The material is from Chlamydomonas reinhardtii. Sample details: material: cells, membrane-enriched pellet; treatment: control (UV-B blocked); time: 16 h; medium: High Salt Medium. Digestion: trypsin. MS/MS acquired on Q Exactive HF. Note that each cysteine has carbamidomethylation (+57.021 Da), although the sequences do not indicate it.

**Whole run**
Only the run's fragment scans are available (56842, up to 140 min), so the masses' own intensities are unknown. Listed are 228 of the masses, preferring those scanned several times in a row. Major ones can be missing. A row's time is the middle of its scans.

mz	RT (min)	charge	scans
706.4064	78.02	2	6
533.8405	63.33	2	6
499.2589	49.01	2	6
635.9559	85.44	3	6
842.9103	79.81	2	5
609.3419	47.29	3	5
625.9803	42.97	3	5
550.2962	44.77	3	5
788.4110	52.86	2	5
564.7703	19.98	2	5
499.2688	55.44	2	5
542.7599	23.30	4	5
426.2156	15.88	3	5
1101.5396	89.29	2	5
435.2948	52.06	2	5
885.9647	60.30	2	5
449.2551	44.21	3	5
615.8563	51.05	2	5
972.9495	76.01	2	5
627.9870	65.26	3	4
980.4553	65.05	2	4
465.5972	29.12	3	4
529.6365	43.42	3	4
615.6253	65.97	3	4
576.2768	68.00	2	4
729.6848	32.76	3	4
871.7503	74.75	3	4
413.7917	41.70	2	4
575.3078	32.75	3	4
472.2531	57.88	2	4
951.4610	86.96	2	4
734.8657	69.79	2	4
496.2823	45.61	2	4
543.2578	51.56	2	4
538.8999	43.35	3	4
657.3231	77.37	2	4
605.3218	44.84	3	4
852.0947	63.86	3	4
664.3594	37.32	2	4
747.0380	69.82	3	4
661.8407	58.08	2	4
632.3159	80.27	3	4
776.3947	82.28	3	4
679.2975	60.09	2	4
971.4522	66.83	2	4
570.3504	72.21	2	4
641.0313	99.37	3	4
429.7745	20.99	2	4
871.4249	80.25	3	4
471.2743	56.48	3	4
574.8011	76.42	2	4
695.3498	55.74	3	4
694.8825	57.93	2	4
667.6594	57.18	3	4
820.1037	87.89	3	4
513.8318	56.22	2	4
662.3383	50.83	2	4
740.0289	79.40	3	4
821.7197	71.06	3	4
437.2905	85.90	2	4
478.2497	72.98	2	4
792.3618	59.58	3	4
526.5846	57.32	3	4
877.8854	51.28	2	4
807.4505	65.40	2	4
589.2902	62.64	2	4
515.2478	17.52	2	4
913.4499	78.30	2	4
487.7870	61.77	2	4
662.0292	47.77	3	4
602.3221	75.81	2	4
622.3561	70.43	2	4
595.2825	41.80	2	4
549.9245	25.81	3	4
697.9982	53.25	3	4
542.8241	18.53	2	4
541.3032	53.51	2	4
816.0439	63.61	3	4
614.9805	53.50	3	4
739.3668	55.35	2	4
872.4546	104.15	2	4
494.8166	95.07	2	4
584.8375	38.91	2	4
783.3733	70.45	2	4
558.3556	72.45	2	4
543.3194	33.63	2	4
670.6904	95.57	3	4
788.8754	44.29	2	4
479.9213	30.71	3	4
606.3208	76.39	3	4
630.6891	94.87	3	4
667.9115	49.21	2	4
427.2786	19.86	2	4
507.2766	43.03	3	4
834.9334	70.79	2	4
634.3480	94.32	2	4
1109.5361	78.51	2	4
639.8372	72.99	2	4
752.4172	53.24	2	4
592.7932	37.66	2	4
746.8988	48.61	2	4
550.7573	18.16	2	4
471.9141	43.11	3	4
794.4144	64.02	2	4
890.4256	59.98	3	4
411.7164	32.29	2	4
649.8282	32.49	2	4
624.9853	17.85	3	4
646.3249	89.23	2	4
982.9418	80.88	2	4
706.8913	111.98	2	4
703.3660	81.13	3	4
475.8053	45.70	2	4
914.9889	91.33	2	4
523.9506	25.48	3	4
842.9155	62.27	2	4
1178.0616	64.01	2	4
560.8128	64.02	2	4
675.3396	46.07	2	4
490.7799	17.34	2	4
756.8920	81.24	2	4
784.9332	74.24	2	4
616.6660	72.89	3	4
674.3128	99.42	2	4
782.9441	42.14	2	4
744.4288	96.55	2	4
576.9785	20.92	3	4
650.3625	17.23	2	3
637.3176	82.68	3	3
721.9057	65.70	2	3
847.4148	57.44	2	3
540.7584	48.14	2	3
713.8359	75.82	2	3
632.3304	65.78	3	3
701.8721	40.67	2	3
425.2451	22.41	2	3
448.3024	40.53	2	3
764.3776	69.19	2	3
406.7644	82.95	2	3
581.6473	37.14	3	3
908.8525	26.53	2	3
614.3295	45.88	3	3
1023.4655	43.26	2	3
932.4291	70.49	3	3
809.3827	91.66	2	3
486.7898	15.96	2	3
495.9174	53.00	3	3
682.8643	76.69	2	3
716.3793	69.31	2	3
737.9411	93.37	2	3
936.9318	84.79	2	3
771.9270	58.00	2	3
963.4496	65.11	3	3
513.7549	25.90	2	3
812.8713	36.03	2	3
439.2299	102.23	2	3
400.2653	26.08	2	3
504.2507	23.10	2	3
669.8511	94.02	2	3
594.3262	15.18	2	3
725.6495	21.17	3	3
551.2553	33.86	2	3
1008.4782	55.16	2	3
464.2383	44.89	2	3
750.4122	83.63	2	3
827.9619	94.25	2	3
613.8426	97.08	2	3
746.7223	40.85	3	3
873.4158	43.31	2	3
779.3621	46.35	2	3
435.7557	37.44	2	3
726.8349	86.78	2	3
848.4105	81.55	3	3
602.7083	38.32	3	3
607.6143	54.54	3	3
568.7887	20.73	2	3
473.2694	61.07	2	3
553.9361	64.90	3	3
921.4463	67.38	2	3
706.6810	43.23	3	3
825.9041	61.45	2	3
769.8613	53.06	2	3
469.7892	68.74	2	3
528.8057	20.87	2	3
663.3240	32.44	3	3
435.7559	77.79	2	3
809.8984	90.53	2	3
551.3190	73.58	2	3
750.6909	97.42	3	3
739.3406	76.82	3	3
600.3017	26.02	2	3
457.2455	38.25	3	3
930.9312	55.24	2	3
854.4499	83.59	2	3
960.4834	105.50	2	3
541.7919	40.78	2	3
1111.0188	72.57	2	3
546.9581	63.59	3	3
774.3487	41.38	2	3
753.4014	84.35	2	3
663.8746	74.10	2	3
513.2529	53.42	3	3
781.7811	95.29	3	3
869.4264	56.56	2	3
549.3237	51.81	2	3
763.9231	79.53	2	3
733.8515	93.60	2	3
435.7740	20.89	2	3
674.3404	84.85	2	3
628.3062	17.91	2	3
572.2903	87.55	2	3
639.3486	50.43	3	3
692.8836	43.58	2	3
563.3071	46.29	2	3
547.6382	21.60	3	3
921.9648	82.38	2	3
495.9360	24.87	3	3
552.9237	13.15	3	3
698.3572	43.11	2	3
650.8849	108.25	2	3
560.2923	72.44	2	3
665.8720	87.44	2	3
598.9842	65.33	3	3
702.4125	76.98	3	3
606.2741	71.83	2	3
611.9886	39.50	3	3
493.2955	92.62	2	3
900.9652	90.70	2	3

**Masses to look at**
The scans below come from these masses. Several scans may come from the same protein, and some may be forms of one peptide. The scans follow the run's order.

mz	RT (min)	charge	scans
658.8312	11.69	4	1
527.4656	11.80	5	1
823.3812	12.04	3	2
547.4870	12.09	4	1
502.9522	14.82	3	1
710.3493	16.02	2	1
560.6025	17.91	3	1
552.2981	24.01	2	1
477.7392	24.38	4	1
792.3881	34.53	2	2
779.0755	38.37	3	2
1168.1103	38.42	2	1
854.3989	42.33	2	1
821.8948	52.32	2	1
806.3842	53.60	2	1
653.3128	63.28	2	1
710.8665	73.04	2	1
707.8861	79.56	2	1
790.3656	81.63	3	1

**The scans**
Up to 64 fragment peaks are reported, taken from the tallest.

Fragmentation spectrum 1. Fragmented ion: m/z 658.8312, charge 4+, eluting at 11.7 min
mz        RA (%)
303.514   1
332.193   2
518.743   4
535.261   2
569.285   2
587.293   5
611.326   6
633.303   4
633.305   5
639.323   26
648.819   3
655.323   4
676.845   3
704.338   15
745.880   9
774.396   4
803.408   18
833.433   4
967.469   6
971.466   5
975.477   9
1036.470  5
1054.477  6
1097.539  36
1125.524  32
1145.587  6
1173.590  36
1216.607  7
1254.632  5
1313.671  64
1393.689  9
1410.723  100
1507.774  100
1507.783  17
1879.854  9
Explained peaks:
b12-H2O++ 518.743
a7 611.326
b7 639.323
y14-NH3++ 648.819
y16-NH3++ 745.880
y18++ 833.433
b11 967.469
b12-H2O 1036.470
b12 1054.477
a13 1097.539
b13 1125.524
y12 1145.587
y13 1216.607
y14 1313.671
y15-NH3 1393.689
y15 1410.723
y16 1507.774
Proposed peptide: GRPEGAAPSSGSAPPPASGGGGAYRPPAR (probable)
From: Eukaryotic translation initiation factor 3 subunit A (CHLRE_13g564250v5, A0A2K3CZ51)
Likely also present: KSGVNM(ox)AVPTGGSQSNIQGK [z=3] - y3 332.193, b6 633.303, b7 704.338, b8 803.408, y12 1173.590

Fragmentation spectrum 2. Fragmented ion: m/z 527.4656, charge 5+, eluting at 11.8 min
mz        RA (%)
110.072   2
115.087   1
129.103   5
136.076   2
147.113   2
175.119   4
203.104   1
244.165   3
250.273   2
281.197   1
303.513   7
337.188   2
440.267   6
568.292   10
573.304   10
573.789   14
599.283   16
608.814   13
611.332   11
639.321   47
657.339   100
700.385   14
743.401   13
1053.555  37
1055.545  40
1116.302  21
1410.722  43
Explained peaks:
imm. Y 136.076
y1 175.119
y4 440.267
b6 568.292
y12++ 573.304
y13++ 608.814
a7 611.332
b7 639.321
y14++ 657.339
y15 1410.722
Proposed peptide: GRPEGAAPSSGSAPPPASGGGGAYRPPAR with an M+1 precursor (probable)
From: Eukaryotic translation initiation factor 3 subunit A (CHLRE_13g564250v5, A0A2K3CZ51)

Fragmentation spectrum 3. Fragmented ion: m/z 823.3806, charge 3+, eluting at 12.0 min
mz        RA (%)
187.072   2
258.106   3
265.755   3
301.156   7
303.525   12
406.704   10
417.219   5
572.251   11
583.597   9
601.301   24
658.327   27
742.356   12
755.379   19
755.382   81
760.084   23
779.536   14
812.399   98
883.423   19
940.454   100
Explained peaks:
EG internal 187.072
QE internal 258.106
y7++ 301.156
y10++ 406.704
y5 417.219
y7 601.301
y8 658.327
y9 755.379
y10 812.399
y11 883.423
y12 940.454
Proposed peptide: VKQEEGAEEGVEDGAGAGPGPSGAGGR (probable)
From: Cwf19-like C-terminal domain-containing protein (CHLRE_17g741550v5, A0A2K3CRT7)

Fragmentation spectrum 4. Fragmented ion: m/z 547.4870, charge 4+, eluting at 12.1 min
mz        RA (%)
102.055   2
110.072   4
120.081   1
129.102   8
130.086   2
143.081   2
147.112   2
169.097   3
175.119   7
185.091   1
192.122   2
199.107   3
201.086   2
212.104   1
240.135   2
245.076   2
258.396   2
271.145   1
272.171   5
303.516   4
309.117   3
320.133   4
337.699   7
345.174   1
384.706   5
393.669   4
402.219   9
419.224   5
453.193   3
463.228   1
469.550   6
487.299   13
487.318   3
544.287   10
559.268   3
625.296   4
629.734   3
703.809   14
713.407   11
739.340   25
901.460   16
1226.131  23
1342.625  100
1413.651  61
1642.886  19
Explained peaks:
a1 102.055
imm. H 110.072
y1 175.119
y5++ 337.699
y6++ 402.219
HAPM(ox) internal 453.193
y11+++ 469.550
y4-NH3 544.287
y11++ 703.809
y12++ 739.340
y11-CH4SO 1342.625
y12-CH4SO 1413.651
Proposed peptide: EGADEAHAPM(ox)DEDELRTER (probable)
From: Saposin B-type domain-containing protein (CHLRE_03g151700v5, A8J2L8)

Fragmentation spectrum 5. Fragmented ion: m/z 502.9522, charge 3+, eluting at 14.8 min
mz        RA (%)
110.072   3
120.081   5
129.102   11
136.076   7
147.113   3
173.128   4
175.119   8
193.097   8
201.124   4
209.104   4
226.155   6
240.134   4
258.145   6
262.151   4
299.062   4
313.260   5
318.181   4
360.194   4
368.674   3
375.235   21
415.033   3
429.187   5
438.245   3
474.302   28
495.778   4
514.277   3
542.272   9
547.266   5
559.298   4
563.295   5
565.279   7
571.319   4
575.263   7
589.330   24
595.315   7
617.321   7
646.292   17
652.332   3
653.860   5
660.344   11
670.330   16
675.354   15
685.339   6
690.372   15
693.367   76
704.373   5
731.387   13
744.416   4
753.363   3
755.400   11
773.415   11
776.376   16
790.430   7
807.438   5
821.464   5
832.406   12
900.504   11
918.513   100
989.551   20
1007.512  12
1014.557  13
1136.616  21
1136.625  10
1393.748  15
Explained peaks:
imm. H 110.072
imm. F 120.081
y1-H2O 129.102
y1 147.113
a2 173.128
b2 201.124
PK internal 226.155
b3-H2O 240.134
b3 258.145
GIF internal 318.181
y4 438.245
PSAGPH internal 547.266
b6-H2O 571.319
b6 589.330
y13++ 653.860
y7-H2O 675.354
y7 693.367
y8 821.464
y9-H2O 900.504
y9 918.513
y10 989.551
y11 1136.625
y14 1393.748
Proposed peptide: LSGIFAPKPSAGPHK (confident)
From: 40S ribosomal protein S4 (CHLRE_06g308250v5, A8IMP6)

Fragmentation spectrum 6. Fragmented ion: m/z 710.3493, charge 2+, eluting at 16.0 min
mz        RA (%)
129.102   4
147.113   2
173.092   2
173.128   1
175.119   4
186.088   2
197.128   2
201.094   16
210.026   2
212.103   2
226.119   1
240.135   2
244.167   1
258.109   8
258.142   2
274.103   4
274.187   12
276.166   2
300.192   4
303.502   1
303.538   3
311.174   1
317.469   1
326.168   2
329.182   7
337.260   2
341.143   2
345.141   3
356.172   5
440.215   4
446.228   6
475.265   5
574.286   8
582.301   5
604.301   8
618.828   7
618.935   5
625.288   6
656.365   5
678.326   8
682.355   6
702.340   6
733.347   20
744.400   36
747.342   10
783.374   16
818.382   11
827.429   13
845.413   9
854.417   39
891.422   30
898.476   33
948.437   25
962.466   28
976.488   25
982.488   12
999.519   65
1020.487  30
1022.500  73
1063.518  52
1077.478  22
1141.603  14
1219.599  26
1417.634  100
Explained peaks:
a2 173.092
y1 175.119
GVT-H2O internal 240.135
b3 258.109
GVT internal 258.142
y2 274.187
GVTA internal 329.182
b5-H2O 440.215
y4 446.228
y5 574.286
y7 744.400
y8-CH4SO 827.429
y8 891.422
y9-CH4SO 898.476
y9 962.466
y10-CH4SO 999.519
y10 1063.518
y12 1219.599
Proposed peptide: AEGVTAM(ox)GLQGDVR (confident)
From: 2,4-dienoyl-CoA reductase [(3E)-enoyl-CoA-producing] (CHLRE_17g731850v5, A0A2K3CR15)

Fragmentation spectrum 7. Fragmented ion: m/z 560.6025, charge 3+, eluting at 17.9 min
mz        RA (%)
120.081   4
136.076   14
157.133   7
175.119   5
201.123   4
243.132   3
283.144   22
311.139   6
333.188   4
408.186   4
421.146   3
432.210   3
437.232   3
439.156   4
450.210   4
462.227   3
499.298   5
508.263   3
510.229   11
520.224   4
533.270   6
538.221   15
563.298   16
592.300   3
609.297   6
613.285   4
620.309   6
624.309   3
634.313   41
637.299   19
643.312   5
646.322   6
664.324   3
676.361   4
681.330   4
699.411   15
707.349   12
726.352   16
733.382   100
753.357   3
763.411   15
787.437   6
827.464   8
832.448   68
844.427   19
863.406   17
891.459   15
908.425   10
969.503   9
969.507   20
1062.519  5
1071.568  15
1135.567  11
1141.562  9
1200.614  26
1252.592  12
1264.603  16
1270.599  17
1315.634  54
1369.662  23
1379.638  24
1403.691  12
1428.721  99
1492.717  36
Explained peaks:
imm. F 120.081
imm. Y 136.076
y1 175.119
a2 283.144
b2 311.139
y3 333.188
EGDH internal 439.156
y4 462.227
y5 533.270
y6 634.313
y7 733.382
b14++ 753.357
y8 832.448
y9 969.507
y11 1141.562
y12-H2O 1252.592
y12 1270.599
y13 1369.662
Proposed peptide: YFVEGDHVVTAEASR (probable)
From: NADH-ubiquinone oxidoreductase chain 3 (CHLRE_08g378900v5, Q6V502)

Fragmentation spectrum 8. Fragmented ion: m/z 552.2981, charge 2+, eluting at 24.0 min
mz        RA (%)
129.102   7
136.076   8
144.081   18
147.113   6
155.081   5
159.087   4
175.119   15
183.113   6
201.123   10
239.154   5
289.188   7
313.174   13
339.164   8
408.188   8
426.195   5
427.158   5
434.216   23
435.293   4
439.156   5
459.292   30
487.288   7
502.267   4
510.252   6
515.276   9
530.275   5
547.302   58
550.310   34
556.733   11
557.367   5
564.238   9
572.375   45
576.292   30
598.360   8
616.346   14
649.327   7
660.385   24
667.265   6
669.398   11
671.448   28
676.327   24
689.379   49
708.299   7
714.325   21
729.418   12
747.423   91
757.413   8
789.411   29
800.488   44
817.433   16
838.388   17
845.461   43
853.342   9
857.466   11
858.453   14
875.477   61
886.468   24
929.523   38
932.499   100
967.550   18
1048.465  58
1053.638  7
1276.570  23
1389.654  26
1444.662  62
Explained peaks:
y1 175.119
a2 201.123
b3-H2O 339.164
b4-H2O 426.195
y3 434.216
y4-NH3 530.275
y4 547.302
y5 660.385
y6 747.423
y7-H2O 857.466
y7-NH3 858.453
y7 875.477
Proposed peptide: EVQSILMQR (confident)
From: 40S ribosomal protein S4 (CHLRE_06g308250v5, A8IMP6)
Likely also present: ATEEVLGLAAK [z=2] - y1 147.113, y3 289.188, y5 459.292, y6 572.375, y7 671.448, y8 800.488, y9 929.523

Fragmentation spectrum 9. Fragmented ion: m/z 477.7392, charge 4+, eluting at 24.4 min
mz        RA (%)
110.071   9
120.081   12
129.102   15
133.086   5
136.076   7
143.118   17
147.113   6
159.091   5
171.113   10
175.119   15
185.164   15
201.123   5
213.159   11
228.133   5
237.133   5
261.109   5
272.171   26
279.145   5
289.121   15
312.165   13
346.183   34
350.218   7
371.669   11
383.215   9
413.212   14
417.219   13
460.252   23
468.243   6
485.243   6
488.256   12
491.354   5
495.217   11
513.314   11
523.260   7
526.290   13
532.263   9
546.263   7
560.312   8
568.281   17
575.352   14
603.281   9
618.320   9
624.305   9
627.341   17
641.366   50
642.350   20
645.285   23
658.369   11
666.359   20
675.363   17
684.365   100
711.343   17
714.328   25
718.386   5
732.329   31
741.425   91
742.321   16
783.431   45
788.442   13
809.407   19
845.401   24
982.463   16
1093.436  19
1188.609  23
Explained peaks:
imm. H 110.071
imm. F 120.081
y1 175.119
y3 346.183
IVH internal 350.218
y4 417.219
y5 488.256
HIED internal 495.217
b9-H2O++ 523.260
b9++ 532.263
y6 603.281
b6 714.328
y7 732.329
b7-H2O 809.407
y8 845.401
y9 982.463
Proposed peptide: (fo)-HKGSFEIVHIEDAAGNR (likely)
From: 40S ribosomal protein S4 (CHLRE_06g308250v5, A8IMP6), if the peptide is right

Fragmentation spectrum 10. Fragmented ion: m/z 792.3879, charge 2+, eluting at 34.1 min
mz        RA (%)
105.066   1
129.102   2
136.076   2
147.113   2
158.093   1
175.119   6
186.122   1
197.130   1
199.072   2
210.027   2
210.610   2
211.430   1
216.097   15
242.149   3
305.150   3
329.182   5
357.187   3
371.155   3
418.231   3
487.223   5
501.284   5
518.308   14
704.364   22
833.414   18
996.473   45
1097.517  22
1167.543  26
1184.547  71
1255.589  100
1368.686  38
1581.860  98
Explained peaks:
imm. Y 136.076
y1-NH3 158.093
y1 175.119
b2-NH3 199.072
b2 216.097
QL internal 242.149
b3 329.182
y4-NH3 501.284
y4 518.308
y6 704.364
y7 833.414
y8 996.473
y9 1097.517
y10-NH3 1167.543
y10 1184.547
y11 1255.589
y12 1368.686
Proposed peptide: SQLASTYEGEPFVR (confident)
From: Probable N-acetyl-gamma-glutamyl-phosphate reductase, chloroplastic (CHLRE_03g146187v5, A8J2X6)

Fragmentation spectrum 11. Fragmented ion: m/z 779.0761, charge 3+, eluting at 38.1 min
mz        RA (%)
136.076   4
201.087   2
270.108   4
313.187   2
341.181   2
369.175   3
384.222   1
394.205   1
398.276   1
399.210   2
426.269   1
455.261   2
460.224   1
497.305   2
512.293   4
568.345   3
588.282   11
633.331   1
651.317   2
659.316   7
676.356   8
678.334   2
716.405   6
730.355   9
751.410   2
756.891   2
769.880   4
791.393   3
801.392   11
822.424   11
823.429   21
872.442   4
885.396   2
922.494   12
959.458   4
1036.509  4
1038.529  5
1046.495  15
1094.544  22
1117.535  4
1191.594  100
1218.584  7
Explained peaks:
b4 313.187
a5 398.276
b5 426.269
y5 460.224
b6 497.305
b7 568.345
y7 588.282
y8 659.316
y9 730.355
y20-H2O++ 791.393
y10 801.392
y11 872.442
y12 959.458
y13 1046.495
y14 1117.535
y15 1218.584
Proposed peptide: AAIGLAAPAPAAAATASSAAAAGAGGGNR (confident)
From: Eukaryotic translation initiation factor 3 subunit A (CHLRE_13g564250v5, A0A2K3CZ51)

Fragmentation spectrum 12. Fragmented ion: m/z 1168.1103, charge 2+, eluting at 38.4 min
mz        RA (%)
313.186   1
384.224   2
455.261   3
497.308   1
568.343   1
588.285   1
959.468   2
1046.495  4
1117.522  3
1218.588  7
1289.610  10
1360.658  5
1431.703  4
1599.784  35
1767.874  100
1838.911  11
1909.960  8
The same neutral mass as scan 11, in a different charge state and at about the same time. The peaks in common include that scan's b4, b6, b7, y7, y12, y13, y14 and y15.
Explained peaks:
b4 313.186
b6 497.308
b7 568.343
y7 588.285
y12 959.468
y13 1046.495
y14 1117.522
y15 1218.588
y16 1289.610
y17 1360.658
y18 1431.703
y20 1599.784
y22 1767.874
y23 1838.911
y24 1909.960
Proposed peptide: AAIGLAAPAPAAAATASSAAAAGAGGGNR (probable)
From: Eukaryotic translation initiation factor 3 subunit A (CHLRE_13g564250v5, A0A2K3CZ51)

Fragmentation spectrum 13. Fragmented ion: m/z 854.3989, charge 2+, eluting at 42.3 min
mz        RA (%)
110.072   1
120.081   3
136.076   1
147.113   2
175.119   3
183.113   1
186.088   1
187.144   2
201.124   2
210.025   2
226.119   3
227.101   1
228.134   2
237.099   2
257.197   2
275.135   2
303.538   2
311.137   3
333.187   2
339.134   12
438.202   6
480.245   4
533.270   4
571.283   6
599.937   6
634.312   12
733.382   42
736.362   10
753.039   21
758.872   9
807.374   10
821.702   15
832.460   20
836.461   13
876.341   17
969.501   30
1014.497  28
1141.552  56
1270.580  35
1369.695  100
Compared with scan 7, the neutral mass is about 28.00 Da heavier. Shared peaks include that scan's y3, y5, y6, y7, y8, y9, y11 and y12. Moved by the same mass: that scan's b2 to 339.134.
Explained peaks:
imm. H 110.072
imm. F 120.081
imm. Y 136.076
y1 175.119
VT-H2O internal 183.113
VT internal 201.124
a2 311.137
y3 333.187
b2 339.134
b3 438.202
y5 533.270
y11++ 571.283
y6 634.312
y7 733.382
y14++ 758.872
y8 832.460
b7 876.341
y9 969.501
y11 1141.552
y12 1270.580
y13 1369.695
Proposed peptide: (fo)-YFVEGDHVVTAEASR (probable)
From: NADH-ubiquinone oxidoreductase chain 3 (CHLRE_08g378900v5, Q6V502)

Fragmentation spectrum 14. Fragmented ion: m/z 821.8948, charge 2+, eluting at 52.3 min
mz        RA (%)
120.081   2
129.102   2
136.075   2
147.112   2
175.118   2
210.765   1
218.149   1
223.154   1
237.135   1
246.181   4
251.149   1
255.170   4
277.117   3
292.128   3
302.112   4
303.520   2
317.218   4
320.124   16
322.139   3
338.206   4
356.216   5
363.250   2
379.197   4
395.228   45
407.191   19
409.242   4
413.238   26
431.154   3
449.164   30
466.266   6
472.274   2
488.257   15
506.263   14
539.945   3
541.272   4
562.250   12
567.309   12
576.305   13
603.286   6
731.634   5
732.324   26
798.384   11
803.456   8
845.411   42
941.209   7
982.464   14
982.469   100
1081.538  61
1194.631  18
Explained peaks:
imm. F 120.081
y1 175.118
HI-CO internal 223.154
VH internal 237.135
HI internal 251.149
FE internal 277.117
a3 292.128
b3-H2O 302.112
b3 320.124
b4-H2O 431.154
b4 449.164
y5 488.257
y10++ 541.272
b5 562.250
y6 603.286
y7 732.324
b7 798.384
y8 845.411
y9 982.469
y10 1081.538
y11 1194.631
Proposed peptide: (fo)-GSFEIVHIEDAAGNR (probable)
From: 40S ribosomal protein S4 (CHLRE_06g308250v5, A8IMP6)

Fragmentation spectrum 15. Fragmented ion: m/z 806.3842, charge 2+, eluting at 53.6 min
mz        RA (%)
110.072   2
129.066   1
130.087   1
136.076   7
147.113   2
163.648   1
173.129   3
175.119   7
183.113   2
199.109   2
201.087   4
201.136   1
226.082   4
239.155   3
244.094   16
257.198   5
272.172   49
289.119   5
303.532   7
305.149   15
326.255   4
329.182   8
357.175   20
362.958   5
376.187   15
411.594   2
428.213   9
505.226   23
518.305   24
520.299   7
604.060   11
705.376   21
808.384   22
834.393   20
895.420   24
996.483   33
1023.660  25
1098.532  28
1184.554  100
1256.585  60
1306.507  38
Explained peaks:
imm. Y 136.076
y1 175.119
b2-H2O 226.082
b2 244.094
a3 329.182
b3 357.175
b4 428.213
y4 518.305
y8 996.483
y10 1184.554
Proposed peptide: (fo)-SQLASTYEGEPFVR (possible)
From: Probable N-acetyl-gamma-glutamyl-phosphate reductase, chloroplastic (CHLRE_03g146187v5, A8J2X6), if the peptide is right

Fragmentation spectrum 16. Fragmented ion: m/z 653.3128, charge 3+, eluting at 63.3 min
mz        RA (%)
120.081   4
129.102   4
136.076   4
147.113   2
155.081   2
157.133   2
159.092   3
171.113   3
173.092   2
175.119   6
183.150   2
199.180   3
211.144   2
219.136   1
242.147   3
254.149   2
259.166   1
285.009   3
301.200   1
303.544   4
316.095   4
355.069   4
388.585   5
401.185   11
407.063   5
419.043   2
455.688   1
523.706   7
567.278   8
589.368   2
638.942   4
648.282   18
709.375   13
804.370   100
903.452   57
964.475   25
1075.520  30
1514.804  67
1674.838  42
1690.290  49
Explained peaks: no assignments
Proposed peptide: unidentified

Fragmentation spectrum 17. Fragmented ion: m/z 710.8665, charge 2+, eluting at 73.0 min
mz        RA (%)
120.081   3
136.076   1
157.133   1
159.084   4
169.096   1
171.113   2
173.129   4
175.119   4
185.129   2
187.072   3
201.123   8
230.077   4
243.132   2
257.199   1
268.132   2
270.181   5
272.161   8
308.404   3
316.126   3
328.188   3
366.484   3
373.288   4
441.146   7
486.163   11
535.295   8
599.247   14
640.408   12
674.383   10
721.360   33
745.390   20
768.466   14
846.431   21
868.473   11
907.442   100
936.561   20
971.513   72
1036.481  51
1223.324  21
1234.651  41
Explained peaks:
imm. F 120.081
LA-CO internal 157.133
a2 173.129
y1 175.119
LA internal 185.129
GE internal 187.072
b2 201.123
LE internal 243.132
b3 272.161
EW internal 316.126
y4 535.295
y6 721.360
y7 907.442
y8 1036.481
Proposed peptide: SLALEWGEFNVR (confident)
From: 2,4-dienoyl-CoA reductase [(3E)-enoyl-CoA-producing] (CHLRE_17g731850v5, A0A2K3CR15)

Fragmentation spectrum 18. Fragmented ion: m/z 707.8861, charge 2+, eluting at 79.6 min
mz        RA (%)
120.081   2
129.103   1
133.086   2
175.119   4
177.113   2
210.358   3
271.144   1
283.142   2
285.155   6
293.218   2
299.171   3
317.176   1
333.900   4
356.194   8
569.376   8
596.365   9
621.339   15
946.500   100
Explained peaks:
imm. F 120.081
y1 175.119
b3 285.155
NAI internal 299.171
b4 356.194
y5 621.339
y8 946.500
Proposed peptide: AVNAIPLDFLADR (probable)
From: Uncharacterized protein (CHLRE_14g618200v5, A0A2K3CXS3)

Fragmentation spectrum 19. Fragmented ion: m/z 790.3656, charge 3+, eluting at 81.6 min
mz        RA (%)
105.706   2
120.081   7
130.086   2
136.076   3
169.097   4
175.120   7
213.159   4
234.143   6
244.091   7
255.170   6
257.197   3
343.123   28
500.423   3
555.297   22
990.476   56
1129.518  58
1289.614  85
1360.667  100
Explained peaks:
imm. Y 136.076
y1 175.120
y5 555.297
y9 990.476
y12 1289.614
y13 1360.667
Proposed peptide: ESNLYCEIAEGINSYAVGSHR (probable)
From: Probable N-acetyl-gamma-glutamyl-phosphate reductase, chloroplastic (CHLRE_03g146187v5, A8J2X6)

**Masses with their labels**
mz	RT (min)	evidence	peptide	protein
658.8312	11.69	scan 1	GRPEGAAPSSGSAPPPASGGGGAYRPPAR	Eukaryotic translation initiation factor 3 subunit A (A0A2K3CZ51)
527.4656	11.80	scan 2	GRPEGAAPSSGSAPPPASGGGGAYRPPAR with an M+1 precursor	Eukaryotic translation initiation factor 3 subunit A (A0A2K3CZ51)
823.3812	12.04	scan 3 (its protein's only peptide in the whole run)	VKQEEGAEEGVEDGAGAGPGPSGAGGR	Cwf19-like C-terminal domain-containing protein (A0A2K3CRT7) (rests on one peptide)
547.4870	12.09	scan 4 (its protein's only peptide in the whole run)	EGADEAHAPM(ox)DEDELRTER	Saposin B-type domain-containing protein (A8J2L8) (rests on one peptide)
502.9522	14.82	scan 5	LSGIFAPKPSAGPHK	40S ribosomal protein S4 (A8IMP6)
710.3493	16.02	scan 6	AEGVTAM(ox)GLQGDVR	2,4-dienoyl-CoA reductase [(3E)-enoyl-CoA-producing] (A0A2K3CR15)
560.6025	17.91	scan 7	YFVEGDHVVTAEASR	NADH-ubiquinone oxidoreductase chain 3 (Q6V502)
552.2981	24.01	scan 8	EVQSILMQR	40S ribosomal protein S4 (A8IMP6)
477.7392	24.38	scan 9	(fo)-HKGSFEIVHIEDAAGNR (uncertain)	40S ribosomal protein S4 (A8IMP6), if the peptide is right
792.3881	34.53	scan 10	SQLASTYEGEPFVR	Probable N-acetyl-gamma-glutamyl-phosphate reductase, chloroplastic (A8J2X6)
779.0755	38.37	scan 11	AAIGLAAPAPAAAATASSAAAAGAGGGNR	Eukaryotic translation initiation factor 3 subunit A (A0A2K3CZ51)
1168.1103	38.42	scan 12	AAIGLAAPAPAAAATASSAAAAGAGGGNR	Eukaryotic translation initiation factor 3 subunit A (A0A2K3CZ51)
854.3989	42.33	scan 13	(fo)-YFVEGDHVVTAEASR	NADH-ubiquinone oxidoreductase chain 3 (Q6V502)
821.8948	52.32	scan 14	(fo)-GSFEIVHIEDAAGNR	40S ribosomal protein S4 (A8IMP6)
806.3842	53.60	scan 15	(fo)-SQLASTYEGEPFVR (only a guess)	Probable N-acetyl-gamma-glutamyl-phosphate reductase, chloroplastic (A8J2X6), if the peptide is right
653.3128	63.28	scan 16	unknown	-
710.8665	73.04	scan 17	SLALEWGEFNVR	2,4-dienoyl-CoA reductase [(3E)-enoyl-CoA-producing] (A0A2K3CR15)
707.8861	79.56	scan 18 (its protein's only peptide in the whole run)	AVNAIPLDFLADR	Uncharacterized protein (A0A2K3CXS3) (rests on one peptide)
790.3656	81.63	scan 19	ESNLYCEIAEGINSYAVGSHR	Probable N-acetyl-gamma-glutamyl-phosphate reductase, chloroplastic (A8J2X6)

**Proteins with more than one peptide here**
- Scans 1, 2, 11 and 12: 2 peptides of Eukaryotic translation initiation factor 3 subunit A (CHLRE_13g564250v5, A0A2K3CZ51). These scans cover residues 864-892 and 1004-1032 of its 1033 residues.
- Scans 5, 8 and 14: 3 peptides of 40S ribosomal protein S4 (CHLRE_06g308250v5, A8IMP6). These scans cover residues 23-37, 60-68 and 203-217 of its 261 residues. Scan 9 may belong here too.
- Scans 6 and 17: 2 peptides of 2,4-dienoyl-CoA reductase [(3E)-enoyl-CoA-producing] (CHLRE_17g731850v5, A0A2K3CR15). These scans cover residues 58-71 and 178-189 of its 301 residues.
- Scans 10 and 19: 2 peptides of Probable N-acetyl-gamma-glutamyl-phosphate reductase, chloroplastic (CHLRE_03g146187v5, A8J2X6). These scans cover residues 227-247 and 298-311 of its 383 residues. Scan 15 may belong here too.